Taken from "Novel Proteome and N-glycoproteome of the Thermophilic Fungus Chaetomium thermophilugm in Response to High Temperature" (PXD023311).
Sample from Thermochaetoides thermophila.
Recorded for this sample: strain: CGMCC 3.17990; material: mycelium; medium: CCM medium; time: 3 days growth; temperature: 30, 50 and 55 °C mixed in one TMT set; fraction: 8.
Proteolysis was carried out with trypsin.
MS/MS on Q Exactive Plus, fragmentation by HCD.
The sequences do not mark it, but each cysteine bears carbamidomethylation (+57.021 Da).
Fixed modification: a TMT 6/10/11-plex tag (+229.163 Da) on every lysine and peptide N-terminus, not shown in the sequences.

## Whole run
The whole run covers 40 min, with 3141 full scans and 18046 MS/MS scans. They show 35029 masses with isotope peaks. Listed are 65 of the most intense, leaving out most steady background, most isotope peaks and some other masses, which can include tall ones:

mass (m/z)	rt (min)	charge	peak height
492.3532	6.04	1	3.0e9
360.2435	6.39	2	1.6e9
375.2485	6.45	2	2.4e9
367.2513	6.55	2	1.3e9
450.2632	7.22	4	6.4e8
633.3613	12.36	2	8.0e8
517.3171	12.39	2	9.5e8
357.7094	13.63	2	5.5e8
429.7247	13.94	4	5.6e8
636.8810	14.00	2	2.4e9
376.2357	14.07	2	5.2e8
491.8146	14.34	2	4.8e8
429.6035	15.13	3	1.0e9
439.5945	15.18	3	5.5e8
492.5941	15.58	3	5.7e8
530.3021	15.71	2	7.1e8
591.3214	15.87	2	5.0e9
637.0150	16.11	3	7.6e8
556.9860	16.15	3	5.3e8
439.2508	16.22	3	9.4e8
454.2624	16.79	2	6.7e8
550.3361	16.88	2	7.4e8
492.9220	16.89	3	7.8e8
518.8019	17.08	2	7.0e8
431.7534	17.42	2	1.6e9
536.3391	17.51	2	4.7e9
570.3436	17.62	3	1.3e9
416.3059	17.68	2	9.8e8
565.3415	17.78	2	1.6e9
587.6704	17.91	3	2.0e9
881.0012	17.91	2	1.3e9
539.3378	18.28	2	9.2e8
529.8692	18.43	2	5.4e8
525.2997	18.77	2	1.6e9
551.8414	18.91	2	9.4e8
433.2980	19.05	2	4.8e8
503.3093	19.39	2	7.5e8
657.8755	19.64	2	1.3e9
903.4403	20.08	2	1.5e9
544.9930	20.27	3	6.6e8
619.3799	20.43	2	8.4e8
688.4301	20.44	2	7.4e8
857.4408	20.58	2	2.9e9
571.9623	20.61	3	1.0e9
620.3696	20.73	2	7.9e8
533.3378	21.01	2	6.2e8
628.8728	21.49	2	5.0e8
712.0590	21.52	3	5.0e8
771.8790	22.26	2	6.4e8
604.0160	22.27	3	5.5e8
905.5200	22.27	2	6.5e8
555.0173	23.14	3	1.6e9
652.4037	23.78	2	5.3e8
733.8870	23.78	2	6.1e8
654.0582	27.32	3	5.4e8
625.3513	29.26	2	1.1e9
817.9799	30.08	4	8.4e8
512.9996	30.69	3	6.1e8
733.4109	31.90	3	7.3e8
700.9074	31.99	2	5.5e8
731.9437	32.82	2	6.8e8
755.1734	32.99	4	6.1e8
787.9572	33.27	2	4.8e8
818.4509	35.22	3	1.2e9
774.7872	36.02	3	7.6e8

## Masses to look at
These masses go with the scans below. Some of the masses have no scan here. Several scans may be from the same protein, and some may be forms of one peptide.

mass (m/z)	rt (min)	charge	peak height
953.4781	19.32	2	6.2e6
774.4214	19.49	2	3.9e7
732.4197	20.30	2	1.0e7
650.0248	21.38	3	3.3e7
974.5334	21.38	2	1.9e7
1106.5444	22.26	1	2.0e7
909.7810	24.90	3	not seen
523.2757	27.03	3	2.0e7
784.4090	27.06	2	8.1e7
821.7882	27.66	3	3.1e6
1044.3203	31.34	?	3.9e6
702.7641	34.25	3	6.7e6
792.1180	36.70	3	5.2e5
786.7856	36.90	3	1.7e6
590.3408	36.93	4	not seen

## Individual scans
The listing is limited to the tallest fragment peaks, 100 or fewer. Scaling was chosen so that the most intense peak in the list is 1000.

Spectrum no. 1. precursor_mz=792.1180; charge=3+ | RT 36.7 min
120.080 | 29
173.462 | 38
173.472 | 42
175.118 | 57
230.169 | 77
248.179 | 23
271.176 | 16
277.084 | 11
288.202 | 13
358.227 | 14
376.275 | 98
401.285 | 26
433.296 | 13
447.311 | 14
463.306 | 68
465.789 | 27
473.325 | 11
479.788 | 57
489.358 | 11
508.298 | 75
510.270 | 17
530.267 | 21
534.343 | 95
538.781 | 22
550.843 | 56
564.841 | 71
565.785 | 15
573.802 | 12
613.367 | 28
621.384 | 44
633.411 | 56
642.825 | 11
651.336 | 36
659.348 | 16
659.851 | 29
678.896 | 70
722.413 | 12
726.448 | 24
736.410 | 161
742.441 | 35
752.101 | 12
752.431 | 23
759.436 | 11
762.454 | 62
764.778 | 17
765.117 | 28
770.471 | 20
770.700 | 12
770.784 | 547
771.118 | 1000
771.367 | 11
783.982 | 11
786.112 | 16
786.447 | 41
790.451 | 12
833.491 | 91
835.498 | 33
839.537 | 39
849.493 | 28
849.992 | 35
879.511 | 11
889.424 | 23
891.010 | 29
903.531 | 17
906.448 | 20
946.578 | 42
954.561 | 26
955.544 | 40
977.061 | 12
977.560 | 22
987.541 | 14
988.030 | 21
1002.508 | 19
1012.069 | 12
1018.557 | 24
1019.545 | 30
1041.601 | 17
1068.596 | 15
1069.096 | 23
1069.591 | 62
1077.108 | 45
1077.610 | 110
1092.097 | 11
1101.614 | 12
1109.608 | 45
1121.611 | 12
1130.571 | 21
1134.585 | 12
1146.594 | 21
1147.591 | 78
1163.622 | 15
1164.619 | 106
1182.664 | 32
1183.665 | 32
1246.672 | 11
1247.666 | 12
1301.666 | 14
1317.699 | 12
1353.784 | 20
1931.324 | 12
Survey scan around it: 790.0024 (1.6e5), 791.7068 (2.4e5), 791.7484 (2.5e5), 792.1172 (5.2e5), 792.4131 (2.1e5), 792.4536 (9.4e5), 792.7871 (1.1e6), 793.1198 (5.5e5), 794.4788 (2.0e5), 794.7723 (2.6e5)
Candidates, best first:
1. QKNEGILDDLIM[Oxidation]EILR (confidence 99%)
From: Coatomer subunit beta (CTHT_0034860, G0S6G7, Chaetomium thermophilum)
Peak annotations: y1 175.118, y2 288.202, y3 401.285, y6 790.451, y7 903.531, y8 1018.557, y10 1246.672, b1 358.227, b4^2 479.788, b5^2 508.298, b6^2 564.841, b7^2 621.384, b8^2 678.896, b9^2 736.410, b11^2 849.493, b13^2 987.541, y2-NH3 271.176, y5-CH4SO 613.367, y5-H2O 659.348, y6-CH4SO 726.448, y7-CH4SO 839.537, y8-CH4SO 954.561, y9-CH4SO 1069.591, y10-CH4SO 1182.664, b15-NH3^2 1092.097, precursor-CH4SO^3 770.784, precursor-H2O^3 786.112, precursor-NH3^3 786.447, intact tag 230.169, precursor-CH4SO^3 13C 771.118, b11^2 13C 849.992, y10-CH4SO 13C 1183.665, y10 13C 1247.666

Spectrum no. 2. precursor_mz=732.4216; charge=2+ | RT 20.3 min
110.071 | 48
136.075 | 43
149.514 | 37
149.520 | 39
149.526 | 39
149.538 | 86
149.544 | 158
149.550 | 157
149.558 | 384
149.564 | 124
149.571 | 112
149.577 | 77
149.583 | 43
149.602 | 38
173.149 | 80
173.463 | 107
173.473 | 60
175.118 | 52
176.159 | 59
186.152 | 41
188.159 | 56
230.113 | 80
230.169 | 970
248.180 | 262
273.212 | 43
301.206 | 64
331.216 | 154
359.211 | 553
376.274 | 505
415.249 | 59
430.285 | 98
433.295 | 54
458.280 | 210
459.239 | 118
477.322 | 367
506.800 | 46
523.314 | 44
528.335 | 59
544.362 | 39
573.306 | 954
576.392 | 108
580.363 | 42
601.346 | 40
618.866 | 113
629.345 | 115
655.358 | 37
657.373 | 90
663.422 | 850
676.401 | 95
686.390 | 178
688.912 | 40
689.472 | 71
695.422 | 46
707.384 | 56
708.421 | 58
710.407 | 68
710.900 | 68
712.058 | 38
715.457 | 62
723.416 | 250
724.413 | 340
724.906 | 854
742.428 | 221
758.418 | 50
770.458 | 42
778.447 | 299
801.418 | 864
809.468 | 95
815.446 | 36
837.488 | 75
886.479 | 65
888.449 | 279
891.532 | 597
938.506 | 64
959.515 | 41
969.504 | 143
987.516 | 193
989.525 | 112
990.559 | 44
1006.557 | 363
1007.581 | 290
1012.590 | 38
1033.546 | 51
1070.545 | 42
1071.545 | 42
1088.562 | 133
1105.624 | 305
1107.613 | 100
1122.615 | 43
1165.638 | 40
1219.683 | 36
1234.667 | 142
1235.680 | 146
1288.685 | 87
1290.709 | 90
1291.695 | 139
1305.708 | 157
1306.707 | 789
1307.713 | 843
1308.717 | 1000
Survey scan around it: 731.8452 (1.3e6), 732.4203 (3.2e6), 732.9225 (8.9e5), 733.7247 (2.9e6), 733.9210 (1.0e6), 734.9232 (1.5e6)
Candidates, best first:
1. EVDLDSVTK (confidence 99%)
From: chitin synthase (CTHT_0030060, G0S3N8, Chaetomium thermophilum)
Peak annotations: y1 376.274, y2 477.322, y3 576.392, y4 663.422, y5 778.447, y6 891.532, y7 1006.557, y8 1105.624, b1 359.211, b2 458.280, b3 573.306, b4 686.390, b5 801.418, b6 888.449, b7 987.516, b8 1088.562, y7-NH3 989.525, b7-H2O 969.504, b8-H2O 1070.545, a1 331.216, a2 430.285, a7 959.515, precursor-H2O^2 723.416, intact tag 230.169, b8-H2O 13C 1071.545

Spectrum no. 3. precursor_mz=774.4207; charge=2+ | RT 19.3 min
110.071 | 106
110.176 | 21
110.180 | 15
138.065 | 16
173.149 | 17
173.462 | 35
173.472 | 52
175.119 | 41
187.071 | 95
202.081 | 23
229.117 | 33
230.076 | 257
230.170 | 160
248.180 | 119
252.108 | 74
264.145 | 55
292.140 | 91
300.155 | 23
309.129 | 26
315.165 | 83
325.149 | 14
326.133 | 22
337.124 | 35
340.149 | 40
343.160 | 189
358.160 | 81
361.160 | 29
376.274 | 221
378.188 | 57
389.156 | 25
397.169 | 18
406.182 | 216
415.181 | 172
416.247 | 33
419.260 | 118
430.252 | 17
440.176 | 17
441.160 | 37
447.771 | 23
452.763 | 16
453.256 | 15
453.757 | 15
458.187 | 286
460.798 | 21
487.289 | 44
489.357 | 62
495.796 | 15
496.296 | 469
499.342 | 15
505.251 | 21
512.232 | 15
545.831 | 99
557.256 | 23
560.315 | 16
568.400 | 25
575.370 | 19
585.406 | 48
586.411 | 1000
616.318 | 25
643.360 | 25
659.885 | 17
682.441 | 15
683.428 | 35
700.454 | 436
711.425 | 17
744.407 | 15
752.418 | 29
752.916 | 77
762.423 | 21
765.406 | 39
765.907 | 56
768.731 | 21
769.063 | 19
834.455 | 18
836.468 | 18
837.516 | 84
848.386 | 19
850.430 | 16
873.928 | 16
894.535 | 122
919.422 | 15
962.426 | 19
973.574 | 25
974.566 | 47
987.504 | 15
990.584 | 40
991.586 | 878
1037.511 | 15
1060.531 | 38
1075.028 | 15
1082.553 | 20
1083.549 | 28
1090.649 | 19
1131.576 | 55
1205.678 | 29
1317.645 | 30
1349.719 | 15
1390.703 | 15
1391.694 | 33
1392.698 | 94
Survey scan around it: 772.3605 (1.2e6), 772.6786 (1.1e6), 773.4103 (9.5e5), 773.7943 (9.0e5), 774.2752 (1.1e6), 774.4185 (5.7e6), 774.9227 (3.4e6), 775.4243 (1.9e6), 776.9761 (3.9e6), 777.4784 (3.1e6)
Candidates, best first: none found

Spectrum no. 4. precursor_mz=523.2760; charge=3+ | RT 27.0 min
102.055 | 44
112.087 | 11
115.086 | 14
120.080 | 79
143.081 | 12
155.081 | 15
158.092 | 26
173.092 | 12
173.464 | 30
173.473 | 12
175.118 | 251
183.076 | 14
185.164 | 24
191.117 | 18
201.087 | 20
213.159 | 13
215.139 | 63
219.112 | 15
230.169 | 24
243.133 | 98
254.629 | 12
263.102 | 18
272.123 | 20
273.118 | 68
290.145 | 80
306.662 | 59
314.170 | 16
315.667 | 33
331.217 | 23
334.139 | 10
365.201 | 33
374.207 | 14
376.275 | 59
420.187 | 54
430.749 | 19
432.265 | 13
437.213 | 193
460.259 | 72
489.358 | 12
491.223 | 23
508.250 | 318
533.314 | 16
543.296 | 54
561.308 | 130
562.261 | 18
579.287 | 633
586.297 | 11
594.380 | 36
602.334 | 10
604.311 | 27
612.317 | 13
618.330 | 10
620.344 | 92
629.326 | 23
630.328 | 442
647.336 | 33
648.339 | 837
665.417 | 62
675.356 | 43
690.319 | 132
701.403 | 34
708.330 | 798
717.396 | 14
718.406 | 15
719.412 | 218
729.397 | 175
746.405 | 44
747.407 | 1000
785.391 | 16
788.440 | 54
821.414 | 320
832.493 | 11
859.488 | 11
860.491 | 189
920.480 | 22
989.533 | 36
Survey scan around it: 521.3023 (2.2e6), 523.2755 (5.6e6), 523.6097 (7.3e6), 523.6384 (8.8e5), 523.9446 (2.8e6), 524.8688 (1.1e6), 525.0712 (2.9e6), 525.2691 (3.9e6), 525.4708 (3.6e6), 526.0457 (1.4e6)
Candidates, best first:
1. TETSVIEAAFDR (confidence 99%)
From: V-type proton ATPase subunit F (CTHT_0030380, G0S3R8, Chaetomium thermophilum)
Peak annotations: y1 175.118, y2 290.145, y3 437.213, y3^2 219.112, y4 508.250, y4^2 254.629, y5 579.287, y6 708.330, y7 821.414, y8 920.480, b1 331.217, b2 460.259, b3 561.308, b4 648.339, b5 747.407, b6 860.491, b7 989.533, y1-NH3 158.092, y2-NH3 273.118, y3-NH3 420.187, y4-NH3 491.223, y5-NH3 562.261, y6-H2O 690.319, b3-H2O 543.296, b4-H2O 630.328, b5-H2O 729.397, a2 432.265, a3 533.314, a4 620.344, a5 719.412, a6 832.493, internal-AA-CO 115.086, internal-AA 143.081, internal-EA-CO 173.092, internal-EA-H2O 183.076, internal-VI-CO 185.164, internal-EA 201.087, internal-VI 213.159, internal-IE-CO 215.139, internal-IE 243.133, internal-FD 263.102, internal-EAA 272.123, internal-IEA 314.170, internal-AFD 334.139, imm(E) 102.055, imm(R-NH3) 112.087, imm(F) 120.080, intact tag 230.169

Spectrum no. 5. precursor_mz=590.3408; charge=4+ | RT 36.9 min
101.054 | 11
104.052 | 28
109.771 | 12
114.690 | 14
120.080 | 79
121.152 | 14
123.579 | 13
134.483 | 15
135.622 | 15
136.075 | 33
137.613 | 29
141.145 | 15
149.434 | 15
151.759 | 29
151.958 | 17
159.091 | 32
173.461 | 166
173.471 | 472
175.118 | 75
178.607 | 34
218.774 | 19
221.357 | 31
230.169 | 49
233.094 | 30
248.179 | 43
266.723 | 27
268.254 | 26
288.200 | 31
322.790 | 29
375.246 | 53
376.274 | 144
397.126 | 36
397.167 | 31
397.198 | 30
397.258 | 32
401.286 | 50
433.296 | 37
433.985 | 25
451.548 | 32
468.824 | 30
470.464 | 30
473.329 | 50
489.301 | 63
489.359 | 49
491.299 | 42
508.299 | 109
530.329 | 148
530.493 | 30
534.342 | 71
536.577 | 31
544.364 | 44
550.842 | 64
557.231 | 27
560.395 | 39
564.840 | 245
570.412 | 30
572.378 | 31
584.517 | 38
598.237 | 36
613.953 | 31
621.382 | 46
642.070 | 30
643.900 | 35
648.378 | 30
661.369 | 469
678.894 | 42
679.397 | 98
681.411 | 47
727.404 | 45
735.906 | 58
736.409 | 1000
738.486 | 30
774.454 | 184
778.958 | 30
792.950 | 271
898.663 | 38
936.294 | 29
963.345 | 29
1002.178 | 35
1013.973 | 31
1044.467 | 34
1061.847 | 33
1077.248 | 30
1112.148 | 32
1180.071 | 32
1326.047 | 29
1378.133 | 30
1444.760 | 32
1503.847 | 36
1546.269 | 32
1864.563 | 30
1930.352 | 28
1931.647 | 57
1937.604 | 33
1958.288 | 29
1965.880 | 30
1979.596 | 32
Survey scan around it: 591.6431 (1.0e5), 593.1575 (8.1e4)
Compared with scan 1, this peptide measures about 16.00 Da lighter. The peaks in common include that scan's b5^2, b6^2, b7^2, b8^2, b9^2, y1, y2 and y3. Shifted by that mass: that scan's y6 to 774.454.
Candidates, best first:
1. QKNEGILDDLIMEILR (confidence 99%)
From: Coatomer subunit beta (CTHT_0034860, G0S6G7, Chaetomium thermophilum)
Peak annotations: y1 175.118, y2 288.200, y3 401.286, y4 530.329, y5 661.369, y6 774.454, b5^2 508.299, b6^2 564.840, b7^2 621.382, b8^2 678.894, b9^2 736.409, b10^2 792.950, b9-H2O^2 727.404, imm(M) 104.052, intact tag 230.169

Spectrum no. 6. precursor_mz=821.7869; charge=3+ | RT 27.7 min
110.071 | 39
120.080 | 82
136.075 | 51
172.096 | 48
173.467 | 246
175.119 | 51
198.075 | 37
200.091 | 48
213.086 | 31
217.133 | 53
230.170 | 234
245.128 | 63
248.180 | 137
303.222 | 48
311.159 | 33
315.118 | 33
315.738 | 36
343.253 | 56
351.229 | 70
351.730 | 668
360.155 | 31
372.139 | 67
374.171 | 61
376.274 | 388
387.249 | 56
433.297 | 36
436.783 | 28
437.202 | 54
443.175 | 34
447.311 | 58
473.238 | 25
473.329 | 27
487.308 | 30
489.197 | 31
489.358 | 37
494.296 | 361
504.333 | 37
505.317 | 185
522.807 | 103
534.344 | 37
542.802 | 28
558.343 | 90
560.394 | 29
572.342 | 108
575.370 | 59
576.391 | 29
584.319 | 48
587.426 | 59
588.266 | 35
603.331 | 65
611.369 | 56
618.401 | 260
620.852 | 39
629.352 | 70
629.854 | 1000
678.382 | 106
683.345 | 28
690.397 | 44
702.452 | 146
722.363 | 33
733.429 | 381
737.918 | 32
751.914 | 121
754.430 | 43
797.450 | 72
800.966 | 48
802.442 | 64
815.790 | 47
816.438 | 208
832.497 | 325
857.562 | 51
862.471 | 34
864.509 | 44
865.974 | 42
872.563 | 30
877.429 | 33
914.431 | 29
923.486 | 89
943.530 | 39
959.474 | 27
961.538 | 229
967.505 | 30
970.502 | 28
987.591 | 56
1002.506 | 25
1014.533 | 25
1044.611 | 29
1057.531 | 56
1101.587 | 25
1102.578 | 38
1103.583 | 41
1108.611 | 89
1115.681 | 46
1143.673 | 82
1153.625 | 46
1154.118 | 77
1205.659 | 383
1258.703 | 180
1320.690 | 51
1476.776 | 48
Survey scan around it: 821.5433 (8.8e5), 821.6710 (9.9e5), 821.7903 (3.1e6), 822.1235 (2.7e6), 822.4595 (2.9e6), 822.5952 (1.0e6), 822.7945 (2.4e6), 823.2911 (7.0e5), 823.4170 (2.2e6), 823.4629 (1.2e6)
Candidates, best first:
1. KN[Deamidated]AVDGVDPFEVDLEK (confidence 99%)
From: Coatomer subunit beta (CTHT_0034860, G0S6G7, Chaetomium thermophilum)
Peak annotations: y1 376.274, y2 505.317, y3 618.401, y4 733.429, y5 832.497, y6 961.538, y7 1108.611, y8 1205.659, y8^2 603.331, y9 1320.690, y11 1476.776, b1 587.426, b2 702.452, b2^2 351.730, b3^2 387.249, b4 872.563, b4^2 436.783, b5 987.591, b5^2 494.296, b6 1044.611, b6^2 522.807, b7 1143.673, b7^2 572.342, b8 1258.703, b8^2 629.854, b9^2 678.382, b10^2 751.914, b11^2 816.438, b12^2 865.974, b13^2 923.486, y2-H2O 487.308, y6-H2O 943.530, b8-H2O^2 620.852, a7 1115.681, precursor-H2O^3 815.790, internal-DP 213.086, internal-PF-CO 217.133, internal-PF 245.128, internal-DPF 360.155, internal-PFE 374.171, internal-PFEV 473.238, internal-DPFE 489.197, internal-PFEVD 588.266, imm(F) 120.080, intact tag 230.170

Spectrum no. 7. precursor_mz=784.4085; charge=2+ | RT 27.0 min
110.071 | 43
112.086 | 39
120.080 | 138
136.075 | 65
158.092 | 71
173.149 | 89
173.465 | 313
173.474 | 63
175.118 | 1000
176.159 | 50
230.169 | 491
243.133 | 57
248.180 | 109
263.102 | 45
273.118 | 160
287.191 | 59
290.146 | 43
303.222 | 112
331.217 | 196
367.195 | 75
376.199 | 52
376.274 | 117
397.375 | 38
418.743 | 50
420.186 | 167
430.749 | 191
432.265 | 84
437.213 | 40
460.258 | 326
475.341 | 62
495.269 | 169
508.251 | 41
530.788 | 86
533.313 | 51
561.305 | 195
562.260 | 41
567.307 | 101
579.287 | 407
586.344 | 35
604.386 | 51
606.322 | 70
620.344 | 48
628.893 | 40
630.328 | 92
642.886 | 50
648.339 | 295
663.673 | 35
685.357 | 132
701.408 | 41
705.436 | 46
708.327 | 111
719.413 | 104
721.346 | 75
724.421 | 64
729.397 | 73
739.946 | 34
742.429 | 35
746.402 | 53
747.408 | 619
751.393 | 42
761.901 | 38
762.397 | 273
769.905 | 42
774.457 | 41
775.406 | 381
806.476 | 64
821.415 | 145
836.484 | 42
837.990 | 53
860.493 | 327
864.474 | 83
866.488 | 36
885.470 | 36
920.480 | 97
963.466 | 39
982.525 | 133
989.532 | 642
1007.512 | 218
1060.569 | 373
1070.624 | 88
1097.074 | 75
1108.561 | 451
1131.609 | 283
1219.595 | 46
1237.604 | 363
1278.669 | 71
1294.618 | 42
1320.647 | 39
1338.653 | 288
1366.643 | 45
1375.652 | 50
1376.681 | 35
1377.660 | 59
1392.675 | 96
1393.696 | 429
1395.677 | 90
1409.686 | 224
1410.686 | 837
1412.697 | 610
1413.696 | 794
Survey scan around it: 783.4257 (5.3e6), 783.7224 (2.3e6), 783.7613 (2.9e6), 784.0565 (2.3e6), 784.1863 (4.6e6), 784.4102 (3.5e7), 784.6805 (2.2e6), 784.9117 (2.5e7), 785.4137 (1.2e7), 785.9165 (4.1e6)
Same neutral mass as scan 4, at another charge and at about the same time. Recurring here: scan 4's y1, y2, y3, y4, y5, y6, y7 and y8.
Candidates, best first:
1. TETSVIEAAFDR (confidence 99%)
From: V-type proton ATPase subunit F (CTHT_0030380, G0S3R8, Chaetomium thermophilum)
Peak annotations: y1 175.118, y2 290.146, y3 437.213, y4 508.251, y5 579.287, y6 708.327, y7 821.415, y8 920.480, y9 1007.512, y10 1108.561, y11 1237.604, b1 331.217, b2 460.258, b3 561.305, b4 648.339, b5 747.408, b6 860.493, b7 989.532, b8 1060.569, b9 1131.609, b10 1278.669, b11 1393.696, y1-NH3 158.092, y2-NH3 273.118, y3-NH3 420.186, y5-NH3 562.260, y11-H2O 1219.595, b4-H2O 630.328, b5-H2O 729.397, a1 303.222, a2 432.265, a3 533.313, a4 620.344, a5 719.413, precursor-H2O^2 775.406, internal-IE 243.133, internal-FD 263.102, imm(R-NH3) 112.086, imm(F) 120.080, intact tag 230.169

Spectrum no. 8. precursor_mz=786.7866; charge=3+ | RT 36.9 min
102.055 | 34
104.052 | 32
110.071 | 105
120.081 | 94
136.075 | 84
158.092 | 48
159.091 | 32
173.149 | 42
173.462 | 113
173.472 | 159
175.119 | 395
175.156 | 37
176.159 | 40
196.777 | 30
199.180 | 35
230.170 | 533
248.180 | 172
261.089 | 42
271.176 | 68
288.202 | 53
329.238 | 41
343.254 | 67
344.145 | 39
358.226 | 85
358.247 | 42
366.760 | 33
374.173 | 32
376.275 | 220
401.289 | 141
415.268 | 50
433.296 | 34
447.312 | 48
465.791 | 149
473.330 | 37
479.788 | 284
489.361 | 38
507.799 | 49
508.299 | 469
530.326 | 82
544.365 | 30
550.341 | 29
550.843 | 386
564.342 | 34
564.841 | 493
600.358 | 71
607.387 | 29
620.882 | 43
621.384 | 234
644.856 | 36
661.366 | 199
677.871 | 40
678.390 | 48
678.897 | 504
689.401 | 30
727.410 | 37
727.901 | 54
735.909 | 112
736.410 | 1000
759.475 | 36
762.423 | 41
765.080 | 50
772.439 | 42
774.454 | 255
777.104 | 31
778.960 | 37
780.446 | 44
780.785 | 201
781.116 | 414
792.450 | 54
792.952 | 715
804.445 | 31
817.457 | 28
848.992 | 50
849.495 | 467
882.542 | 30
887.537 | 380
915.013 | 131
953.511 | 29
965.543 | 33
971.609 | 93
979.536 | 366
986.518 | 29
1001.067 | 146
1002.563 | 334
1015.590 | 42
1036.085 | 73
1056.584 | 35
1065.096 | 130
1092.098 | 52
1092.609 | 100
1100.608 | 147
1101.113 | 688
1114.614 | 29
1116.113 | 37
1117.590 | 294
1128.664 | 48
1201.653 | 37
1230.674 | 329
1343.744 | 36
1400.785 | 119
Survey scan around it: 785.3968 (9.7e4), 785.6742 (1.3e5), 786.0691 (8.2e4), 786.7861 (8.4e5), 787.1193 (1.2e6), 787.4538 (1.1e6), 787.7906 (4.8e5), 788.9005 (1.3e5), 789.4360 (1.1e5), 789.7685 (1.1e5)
Same neutral mass as scan 5, in a different charge state and at about the same time. Shared peaks include scan 5's b9^2, b10^2, y1, y2, y3, y4, y5 and y6.
Candidates, best first:
1. QKNEGILDDLIMEILR (confidence 99%)
From: Coatomer subunit beta (CTHT_0034860, G0S6G7, Chaetomium thermophilum)
Peak annotations: y1 175.119, y2 288.202, y3 401.289, y4 530.326, y5 661.366, y6 774.454, y7 887.537, y8 1002.563, y9 1117.590, y10 1230.674, y12 1400.785, y15^2 1001.067, b1 358.226, b2^2 358.247, b3^2 415.268, b4^2 479.788, b5 1015.590, b5^2 508.299, b6^2 564.841, b7^2 621.384, b8^2 678.897, b9^2 736.410, b10^2 792.952, b11^2 849.495, b12^2 915.013, b13^2 979.536, b14^2 1036.085, b15^2 1092.609, y1-NH3 158.092, y2-NH3 271.176, b9-H2O^2 727.410, b9-NH3^2 727.901, precursor-H2O^3 780.785, precursor-NH3^3 781.116, internal-ME 261.089, internal-LDD 344.145, internal-IME 374.173, imm(E) 102.055, imm(M) 104.052, intact tag 230.170

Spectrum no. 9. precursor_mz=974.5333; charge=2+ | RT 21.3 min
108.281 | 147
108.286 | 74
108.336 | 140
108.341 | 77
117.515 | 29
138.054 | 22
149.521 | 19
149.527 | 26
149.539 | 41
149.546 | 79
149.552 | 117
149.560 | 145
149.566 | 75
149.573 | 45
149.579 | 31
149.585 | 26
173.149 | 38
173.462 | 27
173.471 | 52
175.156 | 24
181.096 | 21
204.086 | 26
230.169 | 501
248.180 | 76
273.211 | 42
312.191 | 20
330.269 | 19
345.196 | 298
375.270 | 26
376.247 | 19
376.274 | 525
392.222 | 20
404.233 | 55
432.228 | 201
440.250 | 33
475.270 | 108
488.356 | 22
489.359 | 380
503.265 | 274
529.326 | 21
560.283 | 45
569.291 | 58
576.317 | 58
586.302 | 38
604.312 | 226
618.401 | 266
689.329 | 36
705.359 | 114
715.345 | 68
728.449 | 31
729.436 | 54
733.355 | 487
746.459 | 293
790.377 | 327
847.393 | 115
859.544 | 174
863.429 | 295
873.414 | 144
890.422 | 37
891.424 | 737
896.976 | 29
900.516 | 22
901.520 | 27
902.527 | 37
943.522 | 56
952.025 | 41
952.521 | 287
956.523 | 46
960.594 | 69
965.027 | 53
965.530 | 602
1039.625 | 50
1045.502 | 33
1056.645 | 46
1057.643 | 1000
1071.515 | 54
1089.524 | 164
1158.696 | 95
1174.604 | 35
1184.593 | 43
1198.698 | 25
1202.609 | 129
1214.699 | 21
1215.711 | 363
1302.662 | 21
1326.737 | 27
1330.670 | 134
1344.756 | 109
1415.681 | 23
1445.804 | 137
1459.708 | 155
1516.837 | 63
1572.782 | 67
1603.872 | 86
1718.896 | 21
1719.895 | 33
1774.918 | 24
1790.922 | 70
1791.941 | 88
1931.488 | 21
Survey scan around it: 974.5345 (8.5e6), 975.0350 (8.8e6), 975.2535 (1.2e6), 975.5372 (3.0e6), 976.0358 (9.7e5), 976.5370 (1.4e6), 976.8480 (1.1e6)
Candidates, best first:
1. DSATEGTPTLQELK (confidence 99%)
From: Coatomer subunit beta (CTHT_0034860, G0S6G7, Chaetomium thermophilum)
Peak annotations: y1 376.274, y2 489.359, y3 618.401, y4 746.459, y5 859.544, y6 960.594, y7 1057.643, y7^2 529.326, y8 1158.696, y9 1215.711, y10 1344.756, y11 1445.804, y12 1516.837, y13 1603.872, b1 345.196, b2 432.228, b3 503.265, b4 604.312, b5 733.355, b6 790.377, b7 891.424, b9 1089.524, b10 1202.609, b11 1330.670, b12 1459.708, b13 1572.782, y4-H2O 728.449, y4-NH3 729.436, y7-H2O 1039.625, y10-H2O 1326.737, b4-H2O 586.302, b5-H2O 715.345, b7-H2O 873.414, b9-H2O 1071.515, b10-H2O 1184.593, a2 404.233, a3 475.270, a4 576.317, a5 705.359, a7 863.429, a11 1302.662, precursor-H2O^2 965.530, internal-PTL 312.191, internal-PTLQ 440.250, internal-PTLQE 569.291, intact tag 230.169

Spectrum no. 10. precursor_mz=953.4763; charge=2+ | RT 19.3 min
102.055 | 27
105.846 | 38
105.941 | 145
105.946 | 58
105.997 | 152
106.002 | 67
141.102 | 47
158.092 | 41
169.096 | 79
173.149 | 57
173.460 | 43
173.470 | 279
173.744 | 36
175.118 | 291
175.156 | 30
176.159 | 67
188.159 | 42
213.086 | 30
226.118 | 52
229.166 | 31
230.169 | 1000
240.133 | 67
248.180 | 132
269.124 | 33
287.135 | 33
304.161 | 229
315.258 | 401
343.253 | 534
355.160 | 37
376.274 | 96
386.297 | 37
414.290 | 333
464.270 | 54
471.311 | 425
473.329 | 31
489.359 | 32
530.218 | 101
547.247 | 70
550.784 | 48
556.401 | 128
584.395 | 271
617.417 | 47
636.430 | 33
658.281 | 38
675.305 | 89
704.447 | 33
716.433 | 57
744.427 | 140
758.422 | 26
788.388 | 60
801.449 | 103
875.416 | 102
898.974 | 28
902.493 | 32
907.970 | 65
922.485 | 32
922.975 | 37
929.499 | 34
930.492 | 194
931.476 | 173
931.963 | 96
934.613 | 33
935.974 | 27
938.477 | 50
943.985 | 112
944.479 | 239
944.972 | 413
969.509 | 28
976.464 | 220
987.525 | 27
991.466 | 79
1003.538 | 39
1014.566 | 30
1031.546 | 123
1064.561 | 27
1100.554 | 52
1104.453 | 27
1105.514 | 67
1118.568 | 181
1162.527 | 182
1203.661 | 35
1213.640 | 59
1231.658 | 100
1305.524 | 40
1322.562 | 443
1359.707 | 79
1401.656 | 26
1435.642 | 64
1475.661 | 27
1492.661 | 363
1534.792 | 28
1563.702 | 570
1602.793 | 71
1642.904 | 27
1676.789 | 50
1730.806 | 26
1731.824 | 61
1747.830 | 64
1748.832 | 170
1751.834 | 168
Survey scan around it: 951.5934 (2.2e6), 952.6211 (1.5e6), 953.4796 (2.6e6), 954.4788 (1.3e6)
Candidates, best first:
1. IAGICGETSLQNEER (confidence 99%)
From: chitin synthase (CTHT_0030060, G0S3N8, Chaetomium thermophilum)
Peak annotations: y1 175.118, y2 304.161, y4 547.247, y5 675.305, y6 788.388, y7 875.416, y8 976.464, y9 1105.514, y10 1162.527, y11 1322.562, y12 1435.642, y13 1492.661, y14 1563.702, b1 343.253, b2 414.290, b3 471.311, b4 584.395, b5 744.427, b6 801.449, b7 930.492, b8 1031.546, b9 1118.568, b10 1231.658, b11 1359.707, b13 1602.793, b14 1731.824, y1-NH3 158.092, y2-NH3 287.135, y4-NH3 530.218, y5-NH3 658.281, y11-NH3 1305.524, b9-H2O 1100.554, b10-H2O 1213.640, a1 315.258, a2 386.297, a4 556.401, a5 716.433, a7 902.493, a8 1003.538, a10 1203.661, precursor-H2O^2 944.479, precursor-NH3^2 944.972, imm(E) 102.055, intact tag 230.169

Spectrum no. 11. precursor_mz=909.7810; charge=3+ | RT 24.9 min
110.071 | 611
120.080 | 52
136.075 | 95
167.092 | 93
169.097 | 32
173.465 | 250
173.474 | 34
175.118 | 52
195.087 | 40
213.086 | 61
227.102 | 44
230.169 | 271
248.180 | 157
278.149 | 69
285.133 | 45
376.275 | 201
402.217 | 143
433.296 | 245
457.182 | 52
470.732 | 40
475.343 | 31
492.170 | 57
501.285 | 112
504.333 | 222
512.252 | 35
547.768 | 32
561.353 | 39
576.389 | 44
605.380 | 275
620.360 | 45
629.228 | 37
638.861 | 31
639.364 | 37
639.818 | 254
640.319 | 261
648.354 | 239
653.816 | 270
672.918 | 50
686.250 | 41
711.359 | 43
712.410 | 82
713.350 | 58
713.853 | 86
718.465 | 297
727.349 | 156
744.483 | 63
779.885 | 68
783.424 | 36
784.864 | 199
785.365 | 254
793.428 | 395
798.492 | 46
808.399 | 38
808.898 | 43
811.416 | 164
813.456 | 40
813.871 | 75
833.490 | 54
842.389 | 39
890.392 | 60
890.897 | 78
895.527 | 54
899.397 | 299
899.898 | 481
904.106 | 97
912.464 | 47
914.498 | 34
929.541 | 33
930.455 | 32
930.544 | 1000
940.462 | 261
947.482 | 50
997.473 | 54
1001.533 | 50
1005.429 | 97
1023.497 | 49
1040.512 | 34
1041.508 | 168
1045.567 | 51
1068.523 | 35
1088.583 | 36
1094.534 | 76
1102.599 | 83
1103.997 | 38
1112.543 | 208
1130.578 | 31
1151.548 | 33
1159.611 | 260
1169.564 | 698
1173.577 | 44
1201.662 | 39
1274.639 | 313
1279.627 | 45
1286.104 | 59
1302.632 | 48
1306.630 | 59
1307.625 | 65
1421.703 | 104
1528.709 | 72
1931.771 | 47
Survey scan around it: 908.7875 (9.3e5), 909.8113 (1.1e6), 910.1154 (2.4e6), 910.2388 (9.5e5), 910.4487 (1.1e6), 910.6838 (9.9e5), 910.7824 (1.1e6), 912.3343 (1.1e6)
Candidates, best first:
1. GDVFYETAGHFN[Deamidated]GGDPDLTAGK (confidence 99%)
From: chitin synthase (CTHT_0030060, G0S3N8, Chaetomium thermophilum)
Peak annotations: y1 376.275, y2 433.296, y3 504.333, y4 605.380, y5 718.465, y6 833.490, y7 930.544, y8 1045.567, y9 1102.599, y10 1159.611, y11 1274.639, y12 1421.703, y12^2 711.359, y13^2 779.885, y14^2 808.399, b2 402.217, b3 501.285, b4 648.354, b5 811.416, b6 940.462, b7 1041.508, b8 1112.543, b9 1169.564, b10 1306.630, b10^2 653.816, b11^2 727.349, b12^2 784.864, b15^2 899.397, b17^2 1005.429, b7-H2O 1023.497, b8-H2O 1094.534, b9-H2O 1151.548, b15-H2O^2 890.392, b19-NH3^2 1103.997, a4 620.360, a5 783.424, a6 912.464, precursor-NH3^3 904.106, internal-GH-CO 167.092, internal-GH 195.087, internal-DP 213.086, internal-HF 285.133, internal-GHFN[Deamidated] 457.182, imm(H) 110.071, imm(F) 120.080, imm(Y) 136.075, intact tag 230.169, b12^2 13C 785.365, y14^2 13C 808.898, b15-H2O^2 13C 890.897, b15^2 13C 899.898, b10 13C 1307.625

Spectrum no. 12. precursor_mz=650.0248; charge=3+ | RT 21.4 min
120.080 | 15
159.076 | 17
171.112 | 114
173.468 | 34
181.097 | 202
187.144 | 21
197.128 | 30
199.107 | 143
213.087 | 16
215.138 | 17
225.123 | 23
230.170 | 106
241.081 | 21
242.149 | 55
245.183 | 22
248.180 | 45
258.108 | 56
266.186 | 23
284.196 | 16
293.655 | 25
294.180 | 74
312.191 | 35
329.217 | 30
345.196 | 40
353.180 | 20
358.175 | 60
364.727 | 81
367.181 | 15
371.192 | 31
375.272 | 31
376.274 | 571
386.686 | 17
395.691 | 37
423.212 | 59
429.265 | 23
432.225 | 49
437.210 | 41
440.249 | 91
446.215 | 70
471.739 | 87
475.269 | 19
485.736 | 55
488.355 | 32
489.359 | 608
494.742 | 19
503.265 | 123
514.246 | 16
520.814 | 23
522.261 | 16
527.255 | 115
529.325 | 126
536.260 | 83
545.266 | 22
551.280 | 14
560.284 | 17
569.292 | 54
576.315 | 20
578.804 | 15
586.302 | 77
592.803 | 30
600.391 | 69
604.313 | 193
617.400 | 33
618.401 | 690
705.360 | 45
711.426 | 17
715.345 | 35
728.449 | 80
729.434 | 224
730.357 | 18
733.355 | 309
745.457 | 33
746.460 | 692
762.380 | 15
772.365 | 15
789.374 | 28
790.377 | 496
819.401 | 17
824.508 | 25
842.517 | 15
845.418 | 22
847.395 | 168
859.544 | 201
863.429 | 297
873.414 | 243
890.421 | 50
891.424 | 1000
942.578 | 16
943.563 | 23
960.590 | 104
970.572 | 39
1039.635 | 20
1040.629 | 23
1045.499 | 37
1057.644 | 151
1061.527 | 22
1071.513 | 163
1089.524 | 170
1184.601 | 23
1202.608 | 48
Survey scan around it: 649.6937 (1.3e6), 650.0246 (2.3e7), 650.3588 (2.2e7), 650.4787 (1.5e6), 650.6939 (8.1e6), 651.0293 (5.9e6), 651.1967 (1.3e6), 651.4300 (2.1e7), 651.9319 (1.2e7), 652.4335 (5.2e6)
The same neutral mass as scan 9, at another charge and at about the same time. Recurring here: scan 9's y1, y2, y3, y4, y5, y6, y7 and y7^2.
Candidates, best first:
1. DSATEGTPTLQELK (confidence 99%)
From: Coatomer subunit beta (CTHT_0034860, G0S6G7, Chaetomium thermophilum)
Peak annotations: y1 376.274, y2 489.359, y2^2 245.183, y3 618.401, y4 746.460, y5 859.544, y6 960.590, y7 1057.644, y7^2 529.325, b1 345.196, b2 432.225, b3 503.265, b4 604.313, b5 733.355, b6 790.377, b7 891.424, b9 1089.524, b10 1202.608, y3-H2O 600.391, y4-H2O 728.449, y4-NH3 729.434, y4-H2O^2 364.727, y5-NH3 842.517, y6-H2O 942.578, y6-NH3 943.563, y7-H2O 1039.635, y7-NH3^2 520.814, b4-H2O 586.302, b5-H2O 715.345, b6-H2O 772.365, b7-H2O 873.414, b9-H2O 1071.513, b10-H2O 1184.601, a3 475.269, a4 576.315, a5 705.360, a6 762.380, a7 863.429, a9 1061.527, internal-SA 159.076, internal-TP-CO 171.112, internal-TP-H2O 181.097, internal-TL-CO 187.144, internal-TL-H2O 197.128, internal-TP 199.107, internal-TL 215.138, internal-LQ 242.149, internal-QE 258.108, internal-PTL-H2O 294.180, internal-PTL 312.191, internal-LQE-H2O 353.180, internal-LQE 371.192, internal-PTLQ 440.249, internal-PTLQE 569.292, intact tag 230.170, y7-H2O 13C 1040.629

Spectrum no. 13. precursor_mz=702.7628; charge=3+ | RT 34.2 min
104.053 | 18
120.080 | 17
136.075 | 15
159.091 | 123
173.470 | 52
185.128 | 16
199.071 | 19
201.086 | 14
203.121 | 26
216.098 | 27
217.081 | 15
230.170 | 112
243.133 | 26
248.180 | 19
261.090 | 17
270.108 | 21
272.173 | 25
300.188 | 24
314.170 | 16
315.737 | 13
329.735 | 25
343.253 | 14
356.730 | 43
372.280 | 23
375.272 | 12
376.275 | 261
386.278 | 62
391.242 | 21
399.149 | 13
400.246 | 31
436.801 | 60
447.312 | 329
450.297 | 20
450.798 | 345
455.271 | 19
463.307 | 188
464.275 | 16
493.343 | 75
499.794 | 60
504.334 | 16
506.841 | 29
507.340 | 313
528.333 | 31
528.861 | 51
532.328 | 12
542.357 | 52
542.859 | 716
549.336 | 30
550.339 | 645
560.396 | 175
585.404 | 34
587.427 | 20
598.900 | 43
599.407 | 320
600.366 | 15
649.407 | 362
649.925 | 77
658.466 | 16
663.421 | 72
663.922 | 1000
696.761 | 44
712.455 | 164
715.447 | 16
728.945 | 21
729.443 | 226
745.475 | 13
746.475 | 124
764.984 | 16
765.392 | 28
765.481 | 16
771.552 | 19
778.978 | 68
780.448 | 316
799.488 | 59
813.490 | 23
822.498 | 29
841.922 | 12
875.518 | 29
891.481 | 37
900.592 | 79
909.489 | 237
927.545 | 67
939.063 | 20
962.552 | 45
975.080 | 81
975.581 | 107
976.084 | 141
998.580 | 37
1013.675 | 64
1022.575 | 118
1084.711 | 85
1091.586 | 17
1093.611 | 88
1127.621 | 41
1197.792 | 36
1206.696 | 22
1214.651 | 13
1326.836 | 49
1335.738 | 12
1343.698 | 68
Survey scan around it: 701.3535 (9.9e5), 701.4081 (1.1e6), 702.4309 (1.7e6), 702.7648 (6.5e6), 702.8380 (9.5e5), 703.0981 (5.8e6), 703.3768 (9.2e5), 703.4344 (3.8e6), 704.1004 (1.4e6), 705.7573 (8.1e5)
Candidates, best first:
1. KALEIALEMVSSK (confidence 99%)
From: Coatomer subunit beta (CTHT_0034860, G0S6G7, Chaetomium thermophilum)
Peak annotations: y1 376.275, y2 463.307, y3 550.339, y4 649.407, y5 780.448, y6 909.489, y7 1022.575, y8 1093.611, y9 1206.696, y10 1335.738, b1 587.427, b2 658.466, b2^2 329.735, b3 771.552, b3^2 386.278, b4 900.592, b4^2 450.798, b5 1013.675, b5^2 507.340, b6 1084.711, b6^2 542.859, b7 1197.792, b7^2 599.407, b8 1326.836, b8^2 663.922, b9^2 729.443, b10^2 778.978, b11^2 822.498, y3-H2O 532.328, y6-H2O 891.481, b11-H2O^2 813.490, precursor-H2O^3 696.761, internal-AL 185.128, internal-LE 243.133, internal-EM 261.090, internal-ALE 314.170, imm(M) 104.053, intact tag 230.170

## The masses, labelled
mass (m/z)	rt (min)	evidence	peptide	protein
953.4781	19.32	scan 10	IAGICGETSLQNEER	chitin synthase (G0S3N8)
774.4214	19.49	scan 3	unknown	-
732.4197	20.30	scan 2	EVDLDSVTK	chitin synthase (G0S3N8)
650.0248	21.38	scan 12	DSATEGTPTLQELK	Coatomer subunit beta (G0S6G7)
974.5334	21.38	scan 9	DSATEGTPTLQELK	Coatomer subunit beta (G0S6G7)
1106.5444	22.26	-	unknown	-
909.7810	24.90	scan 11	GDVFYETAGHFN[Deamidated]GGDPDLTAGK	chitin synthase (G0S3N8)
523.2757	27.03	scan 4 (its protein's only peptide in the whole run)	TETSVIEAAFDR	V-type proton ATPase subunit F (G0S3R8) (rests on one peptide)
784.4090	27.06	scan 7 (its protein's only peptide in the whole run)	TETSVIEAAFDR	V-type proton ATPase subunit F (G0S3R8) (rests on one peptide)
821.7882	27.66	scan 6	KN[Deamidated]AVDGVDPFEVDLEK	Coatomer subunit beta (G0S6G7)
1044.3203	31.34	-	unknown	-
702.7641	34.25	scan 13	KALEIALEMVSSK	Coatomer subunit beta (G0S6G7)
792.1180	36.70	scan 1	QKNEGILDDLIM[Oxidation]EILR	Coatomer subunit beta (G0S6G7)
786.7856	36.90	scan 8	QKNEGILDDLIMEILR	Coatomer subunit beta (G0S6G7)
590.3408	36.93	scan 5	QKNEGILDDLIMEILR	Coatomer subunit beta (G0S6G7)

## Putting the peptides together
- Scans 1, 5, 6, 8, 9, 12 and 13: 4 peptides of Coatomer subunit beta (CTHT_0034860, G0S6G7, Chaetomium thermophilum). These scans cover residues 13-26, 309-324, 336-348 and 692-707 of its 959 residues.
- Scans 2, 10 and 11: 3 peptides of chitin synthase (CTHT_0030060, G0S3N8, Chaetomium thermophilum). These scans cover residues 697-718, 1265-1279 and 1747-1755 of its 1789 residues.